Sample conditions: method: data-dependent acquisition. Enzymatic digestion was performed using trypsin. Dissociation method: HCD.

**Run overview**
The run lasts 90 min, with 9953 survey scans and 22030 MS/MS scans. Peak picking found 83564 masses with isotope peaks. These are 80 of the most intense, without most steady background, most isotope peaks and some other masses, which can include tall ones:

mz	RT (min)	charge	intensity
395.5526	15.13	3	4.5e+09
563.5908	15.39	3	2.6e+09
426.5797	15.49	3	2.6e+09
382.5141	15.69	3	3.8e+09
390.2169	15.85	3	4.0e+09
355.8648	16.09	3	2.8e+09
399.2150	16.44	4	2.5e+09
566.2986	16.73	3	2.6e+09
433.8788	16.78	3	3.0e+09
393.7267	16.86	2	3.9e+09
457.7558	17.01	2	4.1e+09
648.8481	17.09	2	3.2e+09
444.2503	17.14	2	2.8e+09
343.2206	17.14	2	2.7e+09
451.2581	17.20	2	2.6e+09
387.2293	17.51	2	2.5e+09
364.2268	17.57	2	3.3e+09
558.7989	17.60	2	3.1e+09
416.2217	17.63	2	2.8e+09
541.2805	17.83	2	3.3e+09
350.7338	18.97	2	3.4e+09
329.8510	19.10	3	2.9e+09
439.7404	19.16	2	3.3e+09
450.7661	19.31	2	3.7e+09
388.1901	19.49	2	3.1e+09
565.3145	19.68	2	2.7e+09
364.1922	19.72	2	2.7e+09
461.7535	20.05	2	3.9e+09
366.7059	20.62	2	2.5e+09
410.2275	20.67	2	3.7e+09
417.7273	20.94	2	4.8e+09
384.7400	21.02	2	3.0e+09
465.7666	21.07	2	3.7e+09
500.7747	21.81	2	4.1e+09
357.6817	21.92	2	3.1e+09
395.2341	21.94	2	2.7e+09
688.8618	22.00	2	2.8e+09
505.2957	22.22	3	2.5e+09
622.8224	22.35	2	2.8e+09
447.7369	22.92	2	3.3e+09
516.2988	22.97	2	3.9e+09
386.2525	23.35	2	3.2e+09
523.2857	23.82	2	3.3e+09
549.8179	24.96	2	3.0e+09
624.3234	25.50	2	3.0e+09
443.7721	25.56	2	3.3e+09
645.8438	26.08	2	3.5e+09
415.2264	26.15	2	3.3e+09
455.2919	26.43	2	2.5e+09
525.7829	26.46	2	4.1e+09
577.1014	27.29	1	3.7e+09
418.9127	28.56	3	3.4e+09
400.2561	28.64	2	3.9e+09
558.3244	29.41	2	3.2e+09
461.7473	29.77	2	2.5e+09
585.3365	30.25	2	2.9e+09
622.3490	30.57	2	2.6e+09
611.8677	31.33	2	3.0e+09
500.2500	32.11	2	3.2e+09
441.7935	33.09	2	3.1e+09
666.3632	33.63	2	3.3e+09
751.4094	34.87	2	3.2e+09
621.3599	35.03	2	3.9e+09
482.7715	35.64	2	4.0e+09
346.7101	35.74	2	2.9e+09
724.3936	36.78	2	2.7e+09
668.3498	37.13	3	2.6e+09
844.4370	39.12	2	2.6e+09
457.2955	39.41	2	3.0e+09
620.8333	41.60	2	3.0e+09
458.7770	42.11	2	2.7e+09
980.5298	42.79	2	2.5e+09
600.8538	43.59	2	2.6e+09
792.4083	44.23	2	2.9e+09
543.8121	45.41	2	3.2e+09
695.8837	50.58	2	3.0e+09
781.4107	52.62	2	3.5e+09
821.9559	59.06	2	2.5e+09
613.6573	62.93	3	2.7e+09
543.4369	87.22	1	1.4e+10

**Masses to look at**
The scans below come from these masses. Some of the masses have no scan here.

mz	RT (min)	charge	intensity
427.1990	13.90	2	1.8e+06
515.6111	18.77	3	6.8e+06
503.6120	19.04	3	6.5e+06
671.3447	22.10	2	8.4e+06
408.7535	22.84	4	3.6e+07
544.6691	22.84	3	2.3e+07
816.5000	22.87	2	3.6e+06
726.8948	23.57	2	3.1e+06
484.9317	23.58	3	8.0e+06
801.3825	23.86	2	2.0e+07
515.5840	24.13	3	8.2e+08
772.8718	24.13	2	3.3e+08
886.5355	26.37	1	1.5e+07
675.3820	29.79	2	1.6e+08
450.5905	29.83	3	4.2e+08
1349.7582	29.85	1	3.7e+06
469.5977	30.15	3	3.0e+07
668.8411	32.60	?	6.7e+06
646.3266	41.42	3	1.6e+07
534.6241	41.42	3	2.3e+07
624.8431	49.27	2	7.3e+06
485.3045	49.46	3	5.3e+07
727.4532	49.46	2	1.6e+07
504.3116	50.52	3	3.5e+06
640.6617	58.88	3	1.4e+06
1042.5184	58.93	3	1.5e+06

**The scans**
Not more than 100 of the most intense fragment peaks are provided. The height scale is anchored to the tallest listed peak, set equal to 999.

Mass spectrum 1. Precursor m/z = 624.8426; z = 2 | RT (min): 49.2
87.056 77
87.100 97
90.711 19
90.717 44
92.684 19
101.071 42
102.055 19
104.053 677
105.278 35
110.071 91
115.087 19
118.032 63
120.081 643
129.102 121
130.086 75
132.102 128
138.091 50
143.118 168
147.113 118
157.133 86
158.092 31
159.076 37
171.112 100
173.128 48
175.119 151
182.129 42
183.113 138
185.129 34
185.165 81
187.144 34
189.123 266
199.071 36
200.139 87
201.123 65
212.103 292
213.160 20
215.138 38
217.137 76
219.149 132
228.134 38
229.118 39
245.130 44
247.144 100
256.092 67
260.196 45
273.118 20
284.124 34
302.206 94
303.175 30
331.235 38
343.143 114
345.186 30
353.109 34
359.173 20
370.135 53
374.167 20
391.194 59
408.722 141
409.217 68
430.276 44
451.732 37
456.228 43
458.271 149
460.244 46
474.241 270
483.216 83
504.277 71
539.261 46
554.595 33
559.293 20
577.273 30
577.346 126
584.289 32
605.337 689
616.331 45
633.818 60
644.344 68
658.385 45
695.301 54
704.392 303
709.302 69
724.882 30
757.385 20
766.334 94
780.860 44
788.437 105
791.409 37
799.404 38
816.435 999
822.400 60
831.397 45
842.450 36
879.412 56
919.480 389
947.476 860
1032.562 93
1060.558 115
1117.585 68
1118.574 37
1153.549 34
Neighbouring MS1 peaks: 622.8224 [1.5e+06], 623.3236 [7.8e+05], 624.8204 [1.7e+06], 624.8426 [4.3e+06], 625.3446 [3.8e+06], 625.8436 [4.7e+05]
Identified fragments: y1+ +L = 132.102 | y2+ +G = 189.123 | y3+ +I = 302.206 | y6+ +PNM = 644.344 | y7+ +F = 791.409 | b3+ +RST = 345.186 | b4+ +I = 458.271 | b5+ +F = 605.337 | b5++ = 303.175 | b7+ +PN = 816.435 | b7++ = 408.722 | b8+ +M = 947.476 | b8++ = 474.241 | b9+ +I = 1060.558 | b10+ +G = 1117.585 | b10++ = 559.293 | y2-H2O+ = 171.112 | b7-NH3+ = 799.404 | a4+ = 430.276 | a5+ = 577.346 | a7+ = 788.437 | a8+ = 919.480 | a9+ = 1032.562 | precursor-NH3++ = 616.331 | internal TI-CO = 187.144 | internal PN = 212.103 | internal TI = 215.138 | internal FP = 245.130 | internal PNM = 343.143 | internal FPN = 359.173 | internal PNMI = 456.228 | Imm-N = 87.056 | Imm-M = 104.053 | Imm-F = 120.081
Interpretation: RSTIFPNMIGL (confident, 99%)

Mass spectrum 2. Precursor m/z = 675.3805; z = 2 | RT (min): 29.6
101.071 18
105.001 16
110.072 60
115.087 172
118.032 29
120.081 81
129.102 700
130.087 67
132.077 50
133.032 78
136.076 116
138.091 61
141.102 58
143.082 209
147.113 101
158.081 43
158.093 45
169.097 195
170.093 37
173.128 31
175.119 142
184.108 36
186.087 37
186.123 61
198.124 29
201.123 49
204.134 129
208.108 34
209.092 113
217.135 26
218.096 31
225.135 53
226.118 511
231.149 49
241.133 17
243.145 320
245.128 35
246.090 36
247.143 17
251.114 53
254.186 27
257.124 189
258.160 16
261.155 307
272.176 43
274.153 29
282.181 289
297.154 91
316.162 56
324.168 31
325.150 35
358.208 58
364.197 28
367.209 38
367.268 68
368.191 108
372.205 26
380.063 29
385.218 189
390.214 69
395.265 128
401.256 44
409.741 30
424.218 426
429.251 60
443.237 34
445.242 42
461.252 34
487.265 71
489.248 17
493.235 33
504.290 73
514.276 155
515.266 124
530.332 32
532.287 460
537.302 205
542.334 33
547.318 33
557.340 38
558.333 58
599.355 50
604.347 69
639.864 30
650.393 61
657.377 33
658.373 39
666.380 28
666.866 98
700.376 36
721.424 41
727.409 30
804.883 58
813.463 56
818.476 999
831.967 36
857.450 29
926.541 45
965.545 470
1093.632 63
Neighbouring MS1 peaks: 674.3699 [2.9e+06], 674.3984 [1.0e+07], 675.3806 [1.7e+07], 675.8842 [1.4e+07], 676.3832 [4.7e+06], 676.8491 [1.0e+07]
Identified fragments: y1+ +K = 147.113 | y2+ +G = 204.134 | y3+ +G = 261.155 | y4+ +Y = 424.218 | y5+ +I = 537.302 | y6+ +I = 650.393 | y7+ +A = 721.424 | y8+ +P = 818.476 | y8++ = 409.741 | y9+ +F = 965.545 | y10+ +K = 1093.632 | y10++ = 547.318 | y11++ +N = 604.347 | y12++ +A = 639.864 | b2+ +AA = 143.082 | b3+ +N = 257.124 | b4+ +K = 385.218 | b5+ +F = 532.287 | b7+ +PA = 700.376 | b8+ +I = 813.463 | b9+ +I = 926.541 | y1-H2O+ = 129.102 | y1-NH3+ = 130.087 | y2-H2O+ = 186.123 | y3-H2O+ = 243.145 | b4-H2O+ = 367.209 | b4-NH3+ = 368.191 | b5-H2O+ = 514.276 | a2+ = 115.087 | a5+ = 504.290 | precursor-H2O++ = 666.380 | precursor-NH3++ = 666.866 | internal PA-CO = 141.102 | internal AN-CO = 158.093 | internal PA = 169.097 | internal AN = 186.087 | internal FP-CO = 217.135 | internal FP = 245.128 | internal PAI = 282.181 | internal FPA = 316.162 | internal NKF = 390.214 | internal PAII = 395.265 | internal FPAI = 429.251 | internal ANKF = 461.252 | internal NKFP = 487.265 | Imm-F = 120.081 | Imm-Y = 136.076
Interpretation: AANKFPAIIYGGK (confident, 99%)

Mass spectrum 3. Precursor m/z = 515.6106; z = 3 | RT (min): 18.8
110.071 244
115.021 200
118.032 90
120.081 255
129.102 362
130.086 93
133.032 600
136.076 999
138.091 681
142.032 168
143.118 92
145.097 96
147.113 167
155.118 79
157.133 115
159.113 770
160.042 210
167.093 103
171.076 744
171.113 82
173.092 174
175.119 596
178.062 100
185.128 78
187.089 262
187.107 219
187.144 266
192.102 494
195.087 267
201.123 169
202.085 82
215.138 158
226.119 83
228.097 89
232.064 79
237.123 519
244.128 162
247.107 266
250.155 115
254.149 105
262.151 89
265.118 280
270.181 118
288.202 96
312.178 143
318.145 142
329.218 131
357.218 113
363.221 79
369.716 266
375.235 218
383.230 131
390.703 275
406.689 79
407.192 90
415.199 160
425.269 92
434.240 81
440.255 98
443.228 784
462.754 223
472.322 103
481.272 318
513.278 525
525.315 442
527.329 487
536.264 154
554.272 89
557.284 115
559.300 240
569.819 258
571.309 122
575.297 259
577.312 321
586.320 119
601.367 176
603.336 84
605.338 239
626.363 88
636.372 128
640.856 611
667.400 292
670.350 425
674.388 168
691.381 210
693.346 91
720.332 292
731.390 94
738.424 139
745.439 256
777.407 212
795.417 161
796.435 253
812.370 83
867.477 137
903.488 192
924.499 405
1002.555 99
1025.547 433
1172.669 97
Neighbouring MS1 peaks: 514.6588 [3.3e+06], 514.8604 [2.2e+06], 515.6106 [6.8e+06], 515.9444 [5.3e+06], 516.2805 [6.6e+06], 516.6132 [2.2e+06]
Identified fragments: y1+ +R = 175.119 | y2+ +H = 312.178 | y5+ +GK[Carbamidomethyl]I = 667.400 | y6+ +E = 796.435 | y7+ +A = 867.477 | y7++ = 434.240 | y8+ +G = 924.499 | y8++ = 462.754 | y9+ +T = 1025.547 | y9++ = 513.278 | y10++ +I = 569.819 | y11++ +A = 605.338 | y12++ +A = 640.856 | y13++ +T = 691.381 | b2+ +YT = 265.118 | b4+ +AA = 407.192 | b2-H2O+ = 247.107 | b3-H2O+ = 318.145 | a2+ = 237.123 | internal TAA-H2O = 226.119 | internal TAA = 244.128 | internal AEGK[Carbamidomethyl] = 443.228 | Imm-H = 110.071 | Imm-Y = 136.076
Interpretation: YTAAITGAEGK[Carbamidomethyl]IHR (leaning, 70%)

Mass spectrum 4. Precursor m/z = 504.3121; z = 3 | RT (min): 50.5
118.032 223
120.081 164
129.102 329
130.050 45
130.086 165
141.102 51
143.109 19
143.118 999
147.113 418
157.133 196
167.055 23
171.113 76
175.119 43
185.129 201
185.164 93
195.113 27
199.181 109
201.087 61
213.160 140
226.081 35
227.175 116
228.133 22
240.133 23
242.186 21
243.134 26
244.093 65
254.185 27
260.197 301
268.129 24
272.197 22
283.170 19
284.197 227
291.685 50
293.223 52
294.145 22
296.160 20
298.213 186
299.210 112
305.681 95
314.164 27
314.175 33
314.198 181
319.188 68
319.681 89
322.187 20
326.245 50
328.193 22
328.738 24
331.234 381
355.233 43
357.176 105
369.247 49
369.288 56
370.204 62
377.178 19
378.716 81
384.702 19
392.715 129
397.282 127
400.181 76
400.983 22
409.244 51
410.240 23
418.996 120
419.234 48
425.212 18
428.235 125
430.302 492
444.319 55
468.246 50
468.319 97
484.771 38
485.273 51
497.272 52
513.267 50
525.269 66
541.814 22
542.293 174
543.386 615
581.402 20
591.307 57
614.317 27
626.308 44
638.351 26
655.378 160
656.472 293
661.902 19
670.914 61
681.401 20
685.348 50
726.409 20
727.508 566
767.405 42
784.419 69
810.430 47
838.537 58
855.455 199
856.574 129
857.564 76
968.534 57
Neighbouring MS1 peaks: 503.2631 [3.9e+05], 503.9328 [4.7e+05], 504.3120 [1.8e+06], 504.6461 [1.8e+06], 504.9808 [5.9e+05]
Identified fragments: y1+ +K = 147.113 | y2+ +L = 260.197 | y3+ +A = 331.234 | y4+ +V = 430.302 | y5+ +L = 543.386 | y5++ = 272.197 | y6+ +L = 656.472 | y6++ = 328.738 | y7+ +A = 727.508 | y12++ = 670.914 | b1+ +[Carbamidomethyl]-L = 171.113 | b2+ +K = 299.210 | b4+ +EN = 542.293 | b5+ +L = 655.378 | b5++ = 328.193 | b6+ +E = 784.419 | b6++ = 392.715 | b7+ +A = 855.455 | b7++ = 428.235 | b8+ +L = 968.534 | b8++ = 484.771 | y1-H2O+ = 129.102 | y1-NH3+ = 130.086 | y2-H2O+ = 242.186 | y8-H2O+ = 838.537 | y12-H2O++ = 661.902 | b2-H2O++ = 141.102 | b3-H2O+ = 410.240 | b4-NH3+ = 525.269 | b5-NH3+ = 638.351 | b5-H2O++ = 319.188 | b5-NH3++ = 319.681 | a1+ = 143.118 | internal AL-CO = 157.133 | internal AL = 185.129 | internal LV-CO = 185.164 | internal LL-CO = 199.181 | internal EA = 201.087 | internal LV = 213.160 | internal EN-H2O = 226.081 | internal LL = 227.175 | internal NL = 228.133 | internal LE = 243.134 | internal EN = 244.093 | internal LVA = 284.197 | internal ALL = 298.213 | internal LLV = 326.245 | internal ENL = 357.176 | internal ALLV = 397.282 | internal KENL = 485.273
Interpretation: [Carbamidomethyl]-LKENLEALLVALK (leaning, 80%)

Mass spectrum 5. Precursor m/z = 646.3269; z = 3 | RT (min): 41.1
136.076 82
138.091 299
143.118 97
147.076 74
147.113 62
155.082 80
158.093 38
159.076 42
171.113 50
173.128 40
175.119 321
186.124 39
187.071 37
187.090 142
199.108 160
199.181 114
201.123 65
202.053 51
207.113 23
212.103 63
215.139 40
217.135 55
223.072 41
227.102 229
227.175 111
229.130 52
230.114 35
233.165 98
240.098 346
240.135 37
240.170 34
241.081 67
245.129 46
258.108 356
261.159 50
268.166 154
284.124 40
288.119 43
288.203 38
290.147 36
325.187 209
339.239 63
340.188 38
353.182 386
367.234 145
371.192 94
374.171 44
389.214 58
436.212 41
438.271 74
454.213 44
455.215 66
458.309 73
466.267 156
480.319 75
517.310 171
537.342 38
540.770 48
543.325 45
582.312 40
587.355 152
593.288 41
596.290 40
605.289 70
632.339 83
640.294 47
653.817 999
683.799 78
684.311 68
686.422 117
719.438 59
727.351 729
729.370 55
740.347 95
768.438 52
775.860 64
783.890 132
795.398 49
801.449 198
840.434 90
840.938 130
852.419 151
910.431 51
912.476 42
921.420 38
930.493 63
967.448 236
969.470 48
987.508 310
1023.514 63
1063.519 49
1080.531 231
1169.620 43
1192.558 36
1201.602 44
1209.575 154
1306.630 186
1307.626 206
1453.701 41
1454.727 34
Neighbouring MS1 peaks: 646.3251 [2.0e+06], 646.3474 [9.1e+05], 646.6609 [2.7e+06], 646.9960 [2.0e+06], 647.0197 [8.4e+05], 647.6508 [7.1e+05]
Identified fragments: y1+ +R = 175.119 | y2+ +D = 290.147 | y3+ +V = 389.214 | y4+ +K = 517.310 | y5+ +D = 632.339 | y6+ +Y = 795.398 | y7+ +D[Carbamidomethyl] = 967.448 | y8+ +I = 1080.531 | y8++ = 540.770 | y9+ +E = 1209.575 | y9++ = 605.289 | y10+ +P = 1306.630 | y10++ = 653.817 | y11+ +F = 1453.701 | y11++ = 727.351 | y12++ +I = 783.890 | y13++ +I = 840.434 | b2+ +EQ = 258.108 | b3+ +I = 371.192 | y1-NH3+ = 158.093 | y9-NH3+ = 1192.558 | y9-H2O++ = 596.290 | b2-H2O+ = 240.098 | b2-NH3+ = 241.081 | b3-H2O+ = 353.182 | b4-H2O+ = 466.267 | a2+ = 230.114 | internal PE-CO = 199.108 | internal II-CO = 199.181 | internal FP-CO = 217.135 | internal PE = 227.102 | internal II = 227.175 | internal IF-CO = 233.165 | internal FP = 245.129 | internal IF = 261.159 | internal PEI = 340.188 | internal FPE = 374.171 | Imm-Y = 136.076 | y13++ isotope = 840.938 | y10+ isotope = 1307.626
Interpretation: EQIIFPEID[Carbamidomethyl]YDKVDR (leaning, 65%); or EQIIFPEIDYD[Carbamidomethyl]KVDR (doubtful, 5%)
Positional isomers that this scan does not fully resolve.

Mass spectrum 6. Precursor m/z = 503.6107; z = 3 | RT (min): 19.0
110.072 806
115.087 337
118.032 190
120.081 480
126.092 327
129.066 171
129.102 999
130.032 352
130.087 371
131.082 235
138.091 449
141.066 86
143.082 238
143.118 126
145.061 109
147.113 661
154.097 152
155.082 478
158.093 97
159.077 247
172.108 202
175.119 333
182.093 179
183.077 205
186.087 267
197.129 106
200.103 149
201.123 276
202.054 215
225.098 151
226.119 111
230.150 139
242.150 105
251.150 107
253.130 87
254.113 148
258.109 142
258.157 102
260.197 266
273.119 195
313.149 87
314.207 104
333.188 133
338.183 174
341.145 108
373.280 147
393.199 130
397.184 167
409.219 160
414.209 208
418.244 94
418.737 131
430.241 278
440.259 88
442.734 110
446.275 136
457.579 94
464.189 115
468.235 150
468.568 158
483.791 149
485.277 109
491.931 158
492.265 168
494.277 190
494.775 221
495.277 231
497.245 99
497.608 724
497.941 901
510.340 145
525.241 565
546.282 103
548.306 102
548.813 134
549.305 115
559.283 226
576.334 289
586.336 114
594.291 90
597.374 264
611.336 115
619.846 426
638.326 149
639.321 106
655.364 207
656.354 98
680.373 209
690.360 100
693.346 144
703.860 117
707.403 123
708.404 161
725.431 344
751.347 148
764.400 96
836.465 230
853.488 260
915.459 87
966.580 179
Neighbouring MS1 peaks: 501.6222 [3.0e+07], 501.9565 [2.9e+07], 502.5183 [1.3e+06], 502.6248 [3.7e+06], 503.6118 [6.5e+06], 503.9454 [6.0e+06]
Identified fragments: y1+ +K = 147.113 | y2+ +L = 260.197 | y3+ +L = 373.280 | y4+ +H = 510.340 | y5+ +S = 597.374 | y6+ +Q = 725.431 | y7+ +Q = 853.488 | y8+ +L = 966.580 | y8++ = 483.791 | y10++ +GQ = 576.334 | y11++ +S = 619.846 | y12++ +A = 655.364 | b2+ +QA = 200.103 | y1-H2O+ = 129.102 | y1-NH3+ = 130.087 | y6-NH3+ = 708.404 | y7-NH3+ = 836.465 | y7-H2O++ = 418.244 | y7-NH3++ = 418.737 | y11-NH3++ = 611.336 | b2-H2O+ = 182.093 | b2-NH3+ = 183.077 | b3-H2O+ = 253.130 | b3-NH3+ = 254.113 | b4-NH3+ = 341.145 | b5-H2O+ = 397.184 | b6-H2O+ = 525.241 | b7-H2O+ = 638.326 | a2+ = 172.108 | precursor-H2O+++ = 497.608 | precursor-NH3+++ = 497.941 | internal AA-CO = 115.087 | internal AS-CO = 131.082 | internal AS-H2O = 141.066 | internal AA = 143.082 | internal SG = 145.061 | internal GQ-CO = 158.093 | internal AS = 159.077 | internal GQ = 186.087 | internal SH = 225.098 | internal QL = 242.150 | internal HL = 251.150 | internal SGQ = 273.119 | internal SHL = 338.183 | Imm-H = 110.072
Interpretation: QAASGQLQQSHLLK (confident, 99%)

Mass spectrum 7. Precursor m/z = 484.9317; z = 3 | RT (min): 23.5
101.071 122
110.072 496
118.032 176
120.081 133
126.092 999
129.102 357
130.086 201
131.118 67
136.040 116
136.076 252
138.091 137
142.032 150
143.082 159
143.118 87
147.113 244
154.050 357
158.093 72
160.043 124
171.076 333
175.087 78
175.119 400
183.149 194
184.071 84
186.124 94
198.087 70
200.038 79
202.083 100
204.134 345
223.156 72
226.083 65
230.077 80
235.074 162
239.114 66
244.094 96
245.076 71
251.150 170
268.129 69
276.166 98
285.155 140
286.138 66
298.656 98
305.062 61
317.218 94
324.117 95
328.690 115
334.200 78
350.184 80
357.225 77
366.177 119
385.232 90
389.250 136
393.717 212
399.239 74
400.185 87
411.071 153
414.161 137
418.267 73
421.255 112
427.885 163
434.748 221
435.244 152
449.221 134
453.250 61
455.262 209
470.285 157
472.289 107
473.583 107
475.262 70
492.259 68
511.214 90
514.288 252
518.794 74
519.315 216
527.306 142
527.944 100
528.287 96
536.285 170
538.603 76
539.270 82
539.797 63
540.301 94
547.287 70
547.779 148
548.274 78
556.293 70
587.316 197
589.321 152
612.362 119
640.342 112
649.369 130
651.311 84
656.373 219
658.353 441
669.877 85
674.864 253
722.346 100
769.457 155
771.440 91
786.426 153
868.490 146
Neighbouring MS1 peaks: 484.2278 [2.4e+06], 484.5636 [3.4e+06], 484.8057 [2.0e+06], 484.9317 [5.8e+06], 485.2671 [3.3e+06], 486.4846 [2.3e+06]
Identified fragments: y1+ +K = 147.113 | y2+ +G = 204.134 | y3+ +I = 317.218 | y4+ +T = 418.267 | y5+ +T = 519.315 | y6+ +H = 656.373 | y6++ = 328.690 | y7+ +I = 769.457 | y7++ = 385.232 | y9++ +GI = 470.285 | y10++ +N = 527.306 | y11++ +K[Acetyl] = 612.362 | y12++ +D = 669.877 | b2+ +ND = 230.077 | b3+ +K[Acetyl] = 400.185 | y1-H2O+ = 129.102 | y1-NH3+ = 130.086 | y2-H2O+ = 186.124 | y10-NH3++ = 518.794 | a2+ = 202.083 | internal NGI = 285.155 | internal GIIH = 421.255 | internal K[Acetyl]NGI = 455.262 | Imm-H = 110.072 | Imm-K(ac)-NH3 = 126.092 | Imm-K(ac) = 143.118
Interpretation: NDK[Acetyl]NGIIHTTIGK (fairly confident, 90%)

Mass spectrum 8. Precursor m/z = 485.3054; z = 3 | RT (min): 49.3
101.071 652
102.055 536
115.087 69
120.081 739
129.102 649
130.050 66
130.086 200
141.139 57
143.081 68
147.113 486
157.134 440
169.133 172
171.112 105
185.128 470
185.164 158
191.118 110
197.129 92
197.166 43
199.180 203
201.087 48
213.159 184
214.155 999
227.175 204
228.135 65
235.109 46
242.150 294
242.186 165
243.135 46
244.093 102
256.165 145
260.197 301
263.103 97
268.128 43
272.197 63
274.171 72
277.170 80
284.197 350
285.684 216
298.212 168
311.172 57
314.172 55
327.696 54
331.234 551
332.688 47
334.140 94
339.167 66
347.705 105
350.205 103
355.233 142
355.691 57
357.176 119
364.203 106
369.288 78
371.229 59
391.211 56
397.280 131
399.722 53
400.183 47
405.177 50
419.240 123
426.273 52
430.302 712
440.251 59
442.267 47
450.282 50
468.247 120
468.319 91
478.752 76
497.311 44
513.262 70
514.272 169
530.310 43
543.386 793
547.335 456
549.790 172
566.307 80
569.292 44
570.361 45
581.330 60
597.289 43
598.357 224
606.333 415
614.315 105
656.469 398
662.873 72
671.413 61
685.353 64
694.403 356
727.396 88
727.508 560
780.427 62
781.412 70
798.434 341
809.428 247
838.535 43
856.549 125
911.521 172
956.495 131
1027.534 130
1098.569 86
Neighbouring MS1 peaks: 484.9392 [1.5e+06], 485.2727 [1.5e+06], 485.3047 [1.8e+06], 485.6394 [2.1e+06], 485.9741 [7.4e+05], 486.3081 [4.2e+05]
Identified fragments: y1+ +K = 147.113 | y2+ +L = 260.197 | y3+ +A = 331.234 | y4+ +V = 430.302 | y5+ +L = 543.386 | y5++ = 272.197 | y6+ +L = 656.469 | y7+ +A = 727.508 | y8+ +E = 856.549 | b2+ +LK = 242.186 | b3+ +E = 371.229 | b5+ +NL = 598.357 | b6+ +E = 727.396 | b6++ = 364.203 | b7+ +A = 798.434 | b7++ = 399.722 | b8+ +L = 911.521 | y1-H2O+ = 129.102 | y1-NH3+ = 130.086 | y8-H2O+ = 838.535 | b4-NH3+ = 468.247 | b5-NH3+ = 581.330 | b6-NH3++ = 355.691 | b7-H2O+ = 780.427 | b7-NH3+ = 781.412 | b7-NH3++ = 391.211 | a5+ = 570.361 | internal LVA = 284.197 | internal ALL = 298.212 | internal LEA = 314.172 | internal ENL-H2O = 339.167 | internal ENL = 357.176 | internal ALLV = 397.280 | Imm-E = 102.055
Interpretation: LKENLEALLVALK (confident, 99%)

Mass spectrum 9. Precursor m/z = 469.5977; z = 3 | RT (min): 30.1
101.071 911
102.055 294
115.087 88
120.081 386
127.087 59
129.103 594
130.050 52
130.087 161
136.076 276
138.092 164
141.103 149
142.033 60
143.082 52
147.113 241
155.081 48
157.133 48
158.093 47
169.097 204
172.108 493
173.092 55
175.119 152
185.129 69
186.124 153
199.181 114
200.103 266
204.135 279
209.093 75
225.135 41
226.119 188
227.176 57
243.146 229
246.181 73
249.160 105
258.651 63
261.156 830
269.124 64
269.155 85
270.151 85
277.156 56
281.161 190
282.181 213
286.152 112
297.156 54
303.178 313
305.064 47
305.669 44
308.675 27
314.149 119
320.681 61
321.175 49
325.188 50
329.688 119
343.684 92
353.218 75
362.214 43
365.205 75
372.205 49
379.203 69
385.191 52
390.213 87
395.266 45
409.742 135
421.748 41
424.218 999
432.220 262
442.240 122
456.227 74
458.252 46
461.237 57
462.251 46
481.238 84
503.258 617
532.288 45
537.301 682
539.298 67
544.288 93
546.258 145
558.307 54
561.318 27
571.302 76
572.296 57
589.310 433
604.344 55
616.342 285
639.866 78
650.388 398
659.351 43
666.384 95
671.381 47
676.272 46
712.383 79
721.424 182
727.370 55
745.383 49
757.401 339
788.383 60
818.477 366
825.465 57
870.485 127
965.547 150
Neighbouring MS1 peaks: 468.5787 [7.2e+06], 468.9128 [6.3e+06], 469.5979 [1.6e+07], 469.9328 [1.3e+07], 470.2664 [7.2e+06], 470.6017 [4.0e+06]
Relative to scan 2, this peptide measures about 57.02 Da heavier. The peaks in common include that scan's y5+, y6+, y7+, y8+, y8++, y9+, y11++ and y12++. Shifted by that mass: that scan's b2+ to 200.103, b3+ to 314.149, b4+ to 442.240, b5+ to 589.310, b7+ to 757.401.
Identified fragments: y1+ +K = 147.113 | y2+ +G = 204.135 | y3+ +G = 261.156 | y4+ +Y = 424.218 | y5+ +I = 537.301 | y5++ = 269.155 | y6+ +I = 650.388 | y7+ +A = 721.424 | y8+ +P = 818.477 | y8++ = 409.742 | y9+ +F = 965.547 | y11++ +NK = 604.344 | y12++ +A = 639.866 | b2+ +[Carbamidomethyl]-AA = 200.103 | b3+ +N = 314.149 | b4+ +K = 442.240 | b5+ +F = 589.310 | b6++ +P = 343.684 | b7+ +A = 757.401 | b7++ = 379.203 | b8+ +I = 870.485 | y1-H2O+ = 129.103 | y1-NH3+ = 130.087 | y2-H2O+ = 186.124 | y3-H2O+ = 243.146 | b5-H2O+ = 571.302 | a1+ = 101.071 | a2+ = 172.108 | a3+ = 286.152 | a5+ = 561.318 | internal PA-CO = 141.103 | internal AI-CO = 157.133 | internal PA = 169.097 | internal AI = 185.129 | internal II-CO = 199.181 | internal II = 227.176 | internal IY-CO = 249.160 | internal IY = 277.156 | internal PAI = 282.181 | internal NKF = 390.213 | internal PAII = 395.266 | Imm-F = 120.081 | Imm-Y = 136.076
Interpretation: [Carbamidomethyl]-AANKFPAIIYGGK (fairly confident, 85%)

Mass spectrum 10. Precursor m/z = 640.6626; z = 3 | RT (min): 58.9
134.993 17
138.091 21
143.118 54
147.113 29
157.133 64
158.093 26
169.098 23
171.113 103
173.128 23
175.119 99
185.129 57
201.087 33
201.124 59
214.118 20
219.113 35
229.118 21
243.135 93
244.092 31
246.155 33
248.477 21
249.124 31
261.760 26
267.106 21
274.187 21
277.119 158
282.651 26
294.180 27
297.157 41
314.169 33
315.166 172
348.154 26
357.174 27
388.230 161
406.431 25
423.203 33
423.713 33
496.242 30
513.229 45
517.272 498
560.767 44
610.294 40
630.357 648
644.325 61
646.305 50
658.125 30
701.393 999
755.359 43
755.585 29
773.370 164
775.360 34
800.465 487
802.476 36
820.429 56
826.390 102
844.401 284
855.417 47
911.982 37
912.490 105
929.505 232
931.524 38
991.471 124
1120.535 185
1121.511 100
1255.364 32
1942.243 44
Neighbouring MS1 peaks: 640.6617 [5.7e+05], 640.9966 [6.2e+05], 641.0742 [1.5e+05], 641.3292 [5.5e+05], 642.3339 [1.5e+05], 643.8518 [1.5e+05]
Identified fragments: y1+ +R = 175.119 | y2+ +V = 274.187 | y3+ +N = 388.230 | y4+ +E = 517.272 | y5+ +L = 630.357 | y6+ +A = 701.393 | y7+ +V = 800.465 | y8+ +E = 929.505 | b3+ +SGK[Acetyl] = 315.166 | b6+ +SEL = 644.325 | b7+ +E = 773.370 | b8+ +A = 844.401 | b9+ +F = 991.471 | b9++ = 496.242 | b10++ +E = 560.767 | b11++ +V = 610.294 | y1-NH3+ = 158.093 | b3-H2O+ = 297.157 | b5-H2O+ = 513.229 | b7-H2O+ = 755.359 | b8-H2O+ = 826.390 | internal AL-CO = 157.133 | internal VA = 171.113 | internal AL = 185.129 | internal EA = 201.087 | internal EV-CO = 201.124 | internal NV = 214.118 | internal AF = 219.113 | internal EV = 229.118 | internal EL = 243.135 | internal EN = 244.092 | internal FE-CO = 249.124 | internal FE = 277.119 | internal LEA = 314.169 | internal EAF = 348.154 | internal LEN = 357.174 | Imm-K(ac) = 143.118
Interpretation: SGK[Acetyl]SELEAFEVALENVR (fairly confident, 90%); or [Acetyl]-SGKSELEAFEVALENVR (doubtful, 10%)
Positional isomers that this scan does not fully resolve.

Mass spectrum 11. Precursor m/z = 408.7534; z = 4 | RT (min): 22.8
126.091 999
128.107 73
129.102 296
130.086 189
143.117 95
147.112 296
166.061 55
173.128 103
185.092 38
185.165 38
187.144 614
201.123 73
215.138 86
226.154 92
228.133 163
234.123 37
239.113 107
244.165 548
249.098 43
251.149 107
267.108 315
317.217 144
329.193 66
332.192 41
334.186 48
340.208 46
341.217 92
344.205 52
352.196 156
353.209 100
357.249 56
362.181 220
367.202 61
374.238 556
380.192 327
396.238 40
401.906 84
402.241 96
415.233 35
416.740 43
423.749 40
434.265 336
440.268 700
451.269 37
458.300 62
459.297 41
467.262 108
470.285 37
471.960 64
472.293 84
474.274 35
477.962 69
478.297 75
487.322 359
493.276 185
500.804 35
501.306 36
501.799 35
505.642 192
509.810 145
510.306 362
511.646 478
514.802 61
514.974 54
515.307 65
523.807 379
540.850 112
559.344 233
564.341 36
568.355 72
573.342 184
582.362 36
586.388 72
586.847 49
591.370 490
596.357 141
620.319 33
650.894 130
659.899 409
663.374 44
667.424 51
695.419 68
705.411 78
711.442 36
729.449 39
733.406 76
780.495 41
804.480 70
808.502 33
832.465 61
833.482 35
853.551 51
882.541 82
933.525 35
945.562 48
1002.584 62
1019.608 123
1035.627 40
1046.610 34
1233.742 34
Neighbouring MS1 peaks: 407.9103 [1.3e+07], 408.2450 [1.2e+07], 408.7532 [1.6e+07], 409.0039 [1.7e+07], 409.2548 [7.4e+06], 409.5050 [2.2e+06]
Identified fragments: y1+ +K = 147.112 | y2+ +K[Acetyl] = 317.217 | y3+ +G = 374.238 | y4+ +I = 487.322 | y4++ = 244.165 | y5+ +V = 586.388 | y8+ +PGI = 853.551 | y10++ +AR = 540.850 | y11++ +T = 591.370 | y12++ +H = 659.899 | y12+++ = 440.268 | y13+++ +I = 477.962 | y14+++ +T = 511.646 | b2+ +VT = 201.123 | b4+ +IH = 451.269 | b9+ = 933.525 | b9++ = 467.262 | b10+ +I = 1046.610 | b10++ = 523.807 | b11++ +V = 573.342 | y1-H2O+ = 129.102 | y1-NH3+ = 130.086 | y11-H2O++ = 582.362 | y12-H2O++ = 650.894 | b10-H2O++ = 514.802 | b11-H2O++ = 564.341 | a2+ = 173.128 | internal TI-CO = 187.144 | internal TI = 215.138 | internal GK[Acetyl] = 228.133 | internal HT = 239.113 | internal IH = 251.149 | internal TAR = 329.193 | internal TIH-H2O = 334.186 | internal IGK[Acetyl] = 341.217 | internal TIH = 352.196 | Imm-K(ac)-NH3 = 126.091 | Imm-K(ac) = 143.117 | y13+++ isotope = 478.297 | b10-H2O++ isotope = 515.307
Interpretation: VTIHTARPGIVIGK[Acetyl]K (fairly confident, 90%)

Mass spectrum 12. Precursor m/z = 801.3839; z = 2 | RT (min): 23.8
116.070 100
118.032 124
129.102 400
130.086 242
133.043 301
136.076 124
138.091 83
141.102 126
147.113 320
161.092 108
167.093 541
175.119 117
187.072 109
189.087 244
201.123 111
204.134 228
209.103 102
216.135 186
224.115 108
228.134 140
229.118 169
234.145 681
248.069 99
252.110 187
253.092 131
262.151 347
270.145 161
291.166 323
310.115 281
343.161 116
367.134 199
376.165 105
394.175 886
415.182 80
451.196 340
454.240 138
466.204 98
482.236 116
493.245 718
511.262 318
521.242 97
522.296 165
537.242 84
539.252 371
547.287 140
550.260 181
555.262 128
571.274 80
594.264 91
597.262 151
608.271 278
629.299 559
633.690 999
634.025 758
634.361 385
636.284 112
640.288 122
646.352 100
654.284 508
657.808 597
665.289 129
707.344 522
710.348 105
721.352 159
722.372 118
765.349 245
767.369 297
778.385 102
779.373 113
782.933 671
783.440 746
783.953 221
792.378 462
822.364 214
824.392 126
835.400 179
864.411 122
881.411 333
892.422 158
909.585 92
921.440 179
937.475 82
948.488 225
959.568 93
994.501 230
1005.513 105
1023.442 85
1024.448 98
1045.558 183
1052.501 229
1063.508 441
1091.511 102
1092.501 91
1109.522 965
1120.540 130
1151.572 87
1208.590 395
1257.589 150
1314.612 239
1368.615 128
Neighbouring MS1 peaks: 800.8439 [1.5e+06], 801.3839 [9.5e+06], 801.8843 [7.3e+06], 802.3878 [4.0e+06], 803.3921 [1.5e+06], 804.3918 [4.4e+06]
Identified fragments: y1+ +K = 147.113 | y2+ +S = 234.145 | y3+ +C[Carbamidomethyl] = 394.175 | y4+ +V = 493.245 | y5+ +D = 608.271 | y6+ +L = 721.352 | y7+ +N = 835.400 | y8+ +L = 948.488 | y9+ +D = 1063.508 | y10+ +H[Carbamidomethyl] = 1257.589 | y10++ = 629.299 | y11+ +G = 1314.612 | y11++ = 657.808 | y12++ +V = 707.344 | b2+ +ST = 189.087 | b5+ +VGH[Carbamidomethyl] = 539.252 | b6+ +D = 654.284 | b7+ +L = 767.369 | b8+ +N = 881.411 | b9+ +L = 994.501 | b10+ +D = 1109.522 | b10++ = 555.262 | b11+ +V = 1208.590 | b12+ +C[Carbamidomethyl] = 1368.615 | y1-H2O+ = 129.102 | y1-NH3+ = 130.086 | y2-H2O+ = 216.135 | y3-H2O+ = 376.165 | b3-H2O+ = 270.145 | b5-H2O+ = 521.242 | b10-H2O+ = 1091.511 | b10-NH3+ = 1092.501 | a2+ = 161.092 | a5+ = 511.262 | precursor-H2O++ = 792.378 | internal TV = 201.123 | internal GH[Carbamidomethyl]-CO = 224.115 | internal LN = 228.134 | internal DL = 229.118 | internal C[Carbamidomethyl]S = 248.069 | internal GH[Carbamidomethyl] = 252.110 | internal H[Carbamidomethyl]D = 310.115 | internal DLN = 343.161 | internal GH[Carbamidomethyl]D = 367.134 | internal VGH[Carbamidomethyl]D = 466.204 | internal H[Carbamidomethyl]DLN = 537.242 | Imm-C(cam) = 133.043
Interpretation: STVGH[Carbamidomethyl]DLNLDVC[Carbamidomethyl]SK (leaning, 65%); or STVGHD[Carbamidomethyl]LNLDVC[Carbamidomethyl]SK (doubtful, 5%)
Positional isomers that this scan does not fully resolve.

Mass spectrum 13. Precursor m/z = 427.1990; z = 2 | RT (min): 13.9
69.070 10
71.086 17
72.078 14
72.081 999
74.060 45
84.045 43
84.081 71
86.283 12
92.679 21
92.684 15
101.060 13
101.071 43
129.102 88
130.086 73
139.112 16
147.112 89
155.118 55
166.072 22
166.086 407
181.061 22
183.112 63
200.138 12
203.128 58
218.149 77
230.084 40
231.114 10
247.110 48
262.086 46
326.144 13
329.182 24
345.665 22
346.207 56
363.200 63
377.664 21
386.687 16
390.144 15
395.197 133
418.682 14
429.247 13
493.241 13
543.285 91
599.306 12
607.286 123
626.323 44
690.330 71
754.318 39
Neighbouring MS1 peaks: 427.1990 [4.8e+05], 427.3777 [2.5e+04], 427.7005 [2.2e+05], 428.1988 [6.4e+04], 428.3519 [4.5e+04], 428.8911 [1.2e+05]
Identified fragments: y1+ +K = 147.112 | y2+ +A = 218.149 | y3+ +Q = 346.207 | y4+ +M[Oxidation] = 493.241 | y5+ +N = 607.286 | y6+ +M[Oxidation] = 754.318 | y6++ = 377.664 | b2+ +VM[Oxidation] = 247.110 | y1-H2O+ = 129.102 | y1-NH3+ = 130.086 | y2-H2O+ = 200.138 | y3-NH3+ = 329.182 | y4-CH4SO+ = 429.247 | y5-CH4SO+ = 543.285 | y6-CH4SO++ = 345.665 | b2-CH4SO+ = 183.112 | precursor-CH4SO++ = 395.197 | precursor-NH3++ = 418.682 | internal M[Oxidation]N = 262.086 | internal NM[Oxidation]Q = 390.144 | Imm-V = 72.081 | Imm-Q-NH3 = 84.045 | Imm-K-NH3 = 84.081 | Imm-Q = 101.071
Interpretation: VM[Oxidation]NM[Oxidation]QAK (confident, 99%)

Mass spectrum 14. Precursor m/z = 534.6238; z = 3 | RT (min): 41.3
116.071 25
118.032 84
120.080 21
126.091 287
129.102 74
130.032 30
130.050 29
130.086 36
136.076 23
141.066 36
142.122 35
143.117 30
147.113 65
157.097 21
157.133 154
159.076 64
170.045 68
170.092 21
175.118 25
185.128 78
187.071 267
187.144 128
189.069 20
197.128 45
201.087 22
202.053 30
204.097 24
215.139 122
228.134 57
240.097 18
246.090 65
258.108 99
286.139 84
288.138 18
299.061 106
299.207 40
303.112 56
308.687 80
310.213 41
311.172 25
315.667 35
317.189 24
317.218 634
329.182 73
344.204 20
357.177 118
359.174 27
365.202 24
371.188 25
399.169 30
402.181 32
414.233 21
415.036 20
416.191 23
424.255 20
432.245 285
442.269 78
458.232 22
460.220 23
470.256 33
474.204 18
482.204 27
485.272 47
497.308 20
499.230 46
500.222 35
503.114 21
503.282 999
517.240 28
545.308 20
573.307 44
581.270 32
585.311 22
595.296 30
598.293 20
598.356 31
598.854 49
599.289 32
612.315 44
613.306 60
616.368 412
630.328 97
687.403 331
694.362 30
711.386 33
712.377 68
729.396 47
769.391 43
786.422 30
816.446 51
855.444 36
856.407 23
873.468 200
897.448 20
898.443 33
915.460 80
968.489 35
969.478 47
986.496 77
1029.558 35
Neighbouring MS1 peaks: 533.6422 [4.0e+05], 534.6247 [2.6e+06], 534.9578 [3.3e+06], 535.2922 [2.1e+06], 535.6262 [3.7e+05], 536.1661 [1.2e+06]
Identified fragments: none made
Interpretation: unassigned

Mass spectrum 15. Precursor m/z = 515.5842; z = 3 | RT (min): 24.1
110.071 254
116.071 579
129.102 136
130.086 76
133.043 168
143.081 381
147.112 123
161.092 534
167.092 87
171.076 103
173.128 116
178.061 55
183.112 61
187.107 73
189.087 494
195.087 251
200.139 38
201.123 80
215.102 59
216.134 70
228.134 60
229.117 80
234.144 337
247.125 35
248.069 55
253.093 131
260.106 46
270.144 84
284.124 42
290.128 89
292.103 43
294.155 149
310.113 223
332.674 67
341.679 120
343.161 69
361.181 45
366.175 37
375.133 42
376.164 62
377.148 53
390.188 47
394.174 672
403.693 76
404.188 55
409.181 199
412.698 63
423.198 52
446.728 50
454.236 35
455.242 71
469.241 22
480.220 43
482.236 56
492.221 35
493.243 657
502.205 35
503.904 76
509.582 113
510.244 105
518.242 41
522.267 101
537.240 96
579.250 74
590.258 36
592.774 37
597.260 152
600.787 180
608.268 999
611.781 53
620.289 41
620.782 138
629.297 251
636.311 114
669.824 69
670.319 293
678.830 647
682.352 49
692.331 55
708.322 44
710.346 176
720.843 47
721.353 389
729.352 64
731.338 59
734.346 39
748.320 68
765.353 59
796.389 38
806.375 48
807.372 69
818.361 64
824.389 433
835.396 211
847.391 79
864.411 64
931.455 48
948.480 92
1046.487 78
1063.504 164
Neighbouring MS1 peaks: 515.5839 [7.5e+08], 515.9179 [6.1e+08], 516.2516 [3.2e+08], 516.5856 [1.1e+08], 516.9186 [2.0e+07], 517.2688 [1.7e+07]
Identified fragments: y1+ +K = 147.112 | y2+ +S = 234.144 | y3+ +C[Carbamidomethyl] = 394.174 | y4+ +V = 493.243 | y4++ = 247.125 | y5+ +D = 608.268 | y6+ +L = 721.353 | y6++ = 361.181 | y7+ +N = 835.396 | y8+ +L = 948.480 | y9+ +D = 1063.504 | y10++ +H = 600.787 | y11++ +G = 629.297 | y12++ +V = 678.830 | y13++ +T = 729.352 | b2+ +ST = 189.087 | b5+ +VGH = 482.236 | b6+ +D = 597.260 | b7+ +L = 710.346 | b8+ +N = 824.389 | b8++ = 412.698 | b9++ +L = 469.241 | y1-H2O+ = 129.102 | y1-NH3+ = 130.086 | y2-H2O+ = 216.134 | y3-H2O+ = 376.164 | y3-NH3+ = 377.148 | y5-H2O+ = 590.258 | y8-NH3+ = 931.455 | y9-NH3+ = 1046.487 | y11-H2O++ = 620.289 | y11-NH3++ = 620.782 | y12-H2O++ = 669.824 | y12-NH3++ = 670.319 | y13-NH3++ = 720.843 | b2-H2O+ = 171.076 | b3-H2O+ = 270.144 | b6-H2O+ = 579.250 | b6-H2O++ = 290.128 | b7-H2O+ = 692.331 | b8-H2O+ = 806.375 | b8-H2O++ = 403.693 | b8-NH3++ = 404.188 | b10-NH3++ = 518.242 | a2+ = 161.092 | a5+ = 454.236 | a7+ = 682.352 | a8+ = 796.389 | precursor-H2O+++ = 509.582 | internal GH-CO = 167.092 | internal TV-CO = 173.128 | internal TV-H2O = 183.112 | internal DV-CO = 187.107 | internal GH = 195.087 | internal LN-CO = 200.139 | internal TV = 201.123 | internal DV = 215.102 | internal LN = 228.134 | internal DL = 229.117 | internal C[Carbamidomethyl]S = 248.069 | internal HD = 253.093 | internal VC[Carbamidomethyl] = 260.106 | internal VGH = 294.155 | internal GHD = 310.113 | internal DLN = 343.161 | internal HDL = 366.175 | internal DVC[Carbamidomethyl] = 375.133 | internal VGHD = 409.181 | internal GHDL = 423.198 | internal HDLN = 480.220 | Imm-H = 110.071 | Imm-C(cam) = 133.043
Interpretation: STVGHDLNLDVC[Carbamidomethyl]SK (confident, 99%)

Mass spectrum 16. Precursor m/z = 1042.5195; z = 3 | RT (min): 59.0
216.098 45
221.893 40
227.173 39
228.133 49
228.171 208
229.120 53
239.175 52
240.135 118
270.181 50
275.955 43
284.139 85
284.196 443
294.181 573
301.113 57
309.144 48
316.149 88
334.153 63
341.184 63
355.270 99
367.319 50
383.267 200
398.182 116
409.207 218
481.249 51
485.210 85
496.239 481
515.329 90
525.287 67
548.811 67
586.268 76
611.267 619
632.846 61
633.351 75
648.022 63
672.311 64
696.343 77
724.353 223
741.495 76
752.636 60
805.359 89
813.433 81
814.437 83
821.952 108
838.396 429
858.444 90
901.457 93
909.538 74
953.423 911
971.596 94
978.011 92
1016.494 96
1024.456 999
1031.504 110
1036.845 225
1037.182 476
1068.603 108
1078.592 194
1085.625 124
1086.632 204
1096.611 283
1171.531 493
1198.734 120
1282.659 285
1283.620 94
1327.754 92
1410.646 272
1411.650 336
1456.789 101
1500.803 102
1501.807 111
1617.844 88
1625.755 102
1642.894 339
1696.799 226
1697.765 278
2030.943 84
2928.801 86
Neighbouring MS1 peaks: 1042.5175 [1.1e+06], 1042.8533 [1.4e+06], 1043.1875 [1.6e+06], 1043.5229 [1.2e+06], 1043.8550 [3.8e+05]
Identified fragments: y2+ +FK = 294.181 | y3+ +D = 409.207 | y4+ +S = 496.239 | y5+ +D = 611.267 | y6+ +L = 724.353 | y7+ +N = 838.396 | y8+ +D = 953.423 | y9+ +A = 1024.456 | y10+ +F = 1171.531 | y10++ = 586.268 | y12+ +KE[Dehydrated] = 1410.646 | y14+ +NT = 1625.755 | y15+ +A = 1696.799 | b3+ +LGI = 284.196 | b4+ +V = 383.267 | b10+ = 1096.611 | b10++ = 548.811 | b13+ +WFA = 1500.803 | b15++ +NT = 858.444 | b17++ +KE[Dehydrated] = 978.011 | b10-H2O+ = 1078.592 | b11-H2O++ = 632.846 | a4+ = 355.270 | precursor-NH3+++ = 1036.845 | internal NT = 216.098 | internal NL = 228.133 | internal VK = 228.171 | internal LD = 229.120 | internal KE[Dehydrated] = 240.135 | internal GIV = 270.181 | internal PW = 284.139 | internal ADN = 301.113 | internal LDS = 316.149 | internal WF = 334.153 | internal TKE[Dehydrated] = 341.184 | internal PWN = 398.182 | b11-H2O++ isotope = 633.351 | precursor-NH3+++ isotope = 1037.182 | y12+ isotope = 1411.650 | b13+ isotope = 1501.807
Interpretation: LGIVKPWNSTWFANTKE[Dehydrated]FADNLDSDFK (leaning, 75%)

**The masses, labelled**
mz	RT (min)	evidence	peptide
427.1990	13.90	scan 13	VM[Oxidation]NM[Oxidation]QAK
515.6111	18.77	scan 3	YTAAITGAEGK[Carbamidomethyl]IHR (uncertain)
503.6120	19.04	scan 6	QAASGQLQQSHLLK
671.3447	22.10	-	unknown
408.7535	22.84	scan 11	VTIHTARPGIVIGK[Acetyl]K
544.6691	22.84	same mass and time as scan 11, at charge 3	VTIHTARPGIVIGK[Acetyl]K
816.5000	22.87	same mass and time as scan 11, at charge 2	VTIHTARPGIVIGK[Acetyl]K
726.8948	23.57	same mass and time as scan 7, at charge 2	NDK[Acetyl]NGIIHTTIGK
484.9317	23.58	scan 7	NDK[Acetyl]NGIIHTTIGK
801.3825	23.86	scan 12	STVGH[Carbamidomethyl]DLNLDVC[Carbamidomethyl]SK (uncertain)
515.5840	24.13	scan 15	STVGHDLNLDVC[Carbamidomethyl]SK
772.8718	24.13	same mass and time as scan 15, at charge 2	STVGHDLNLDVC[Carbamidomethyl]SK
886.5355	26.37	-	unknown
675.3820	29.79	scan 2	AANKFPAIIYGGK
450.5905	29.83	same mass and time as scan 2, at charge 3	AANKFPAIIYGGK
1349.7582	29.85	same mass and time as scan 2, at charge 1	AANKFPAIIYGGK
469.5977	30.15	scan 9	[Carbamidomethyl]-AANKFPAIIYGGK
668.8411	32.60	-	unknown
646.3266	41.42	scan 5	EQIIFPEID[Carbamidomethyl]YDKVDR (uncertain)
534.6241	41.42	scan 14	unknown
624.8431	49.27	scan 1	RSTIFPNMIGL
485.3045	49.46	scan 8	LKENLEALLVALK
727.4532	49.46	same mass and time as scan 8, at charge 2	LKENLEALLVALK
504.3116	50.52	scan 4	[Carbamidomethyl]-LKENLEALLVALK (uncertain)
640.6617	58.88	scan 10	SGK[Acetyl]SELEAFEVALENVR (site uncertain)
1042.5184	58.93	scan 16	LGIVKPWNSTWFANTKE[Dehydrated]FADNLDSDFK (uncertain)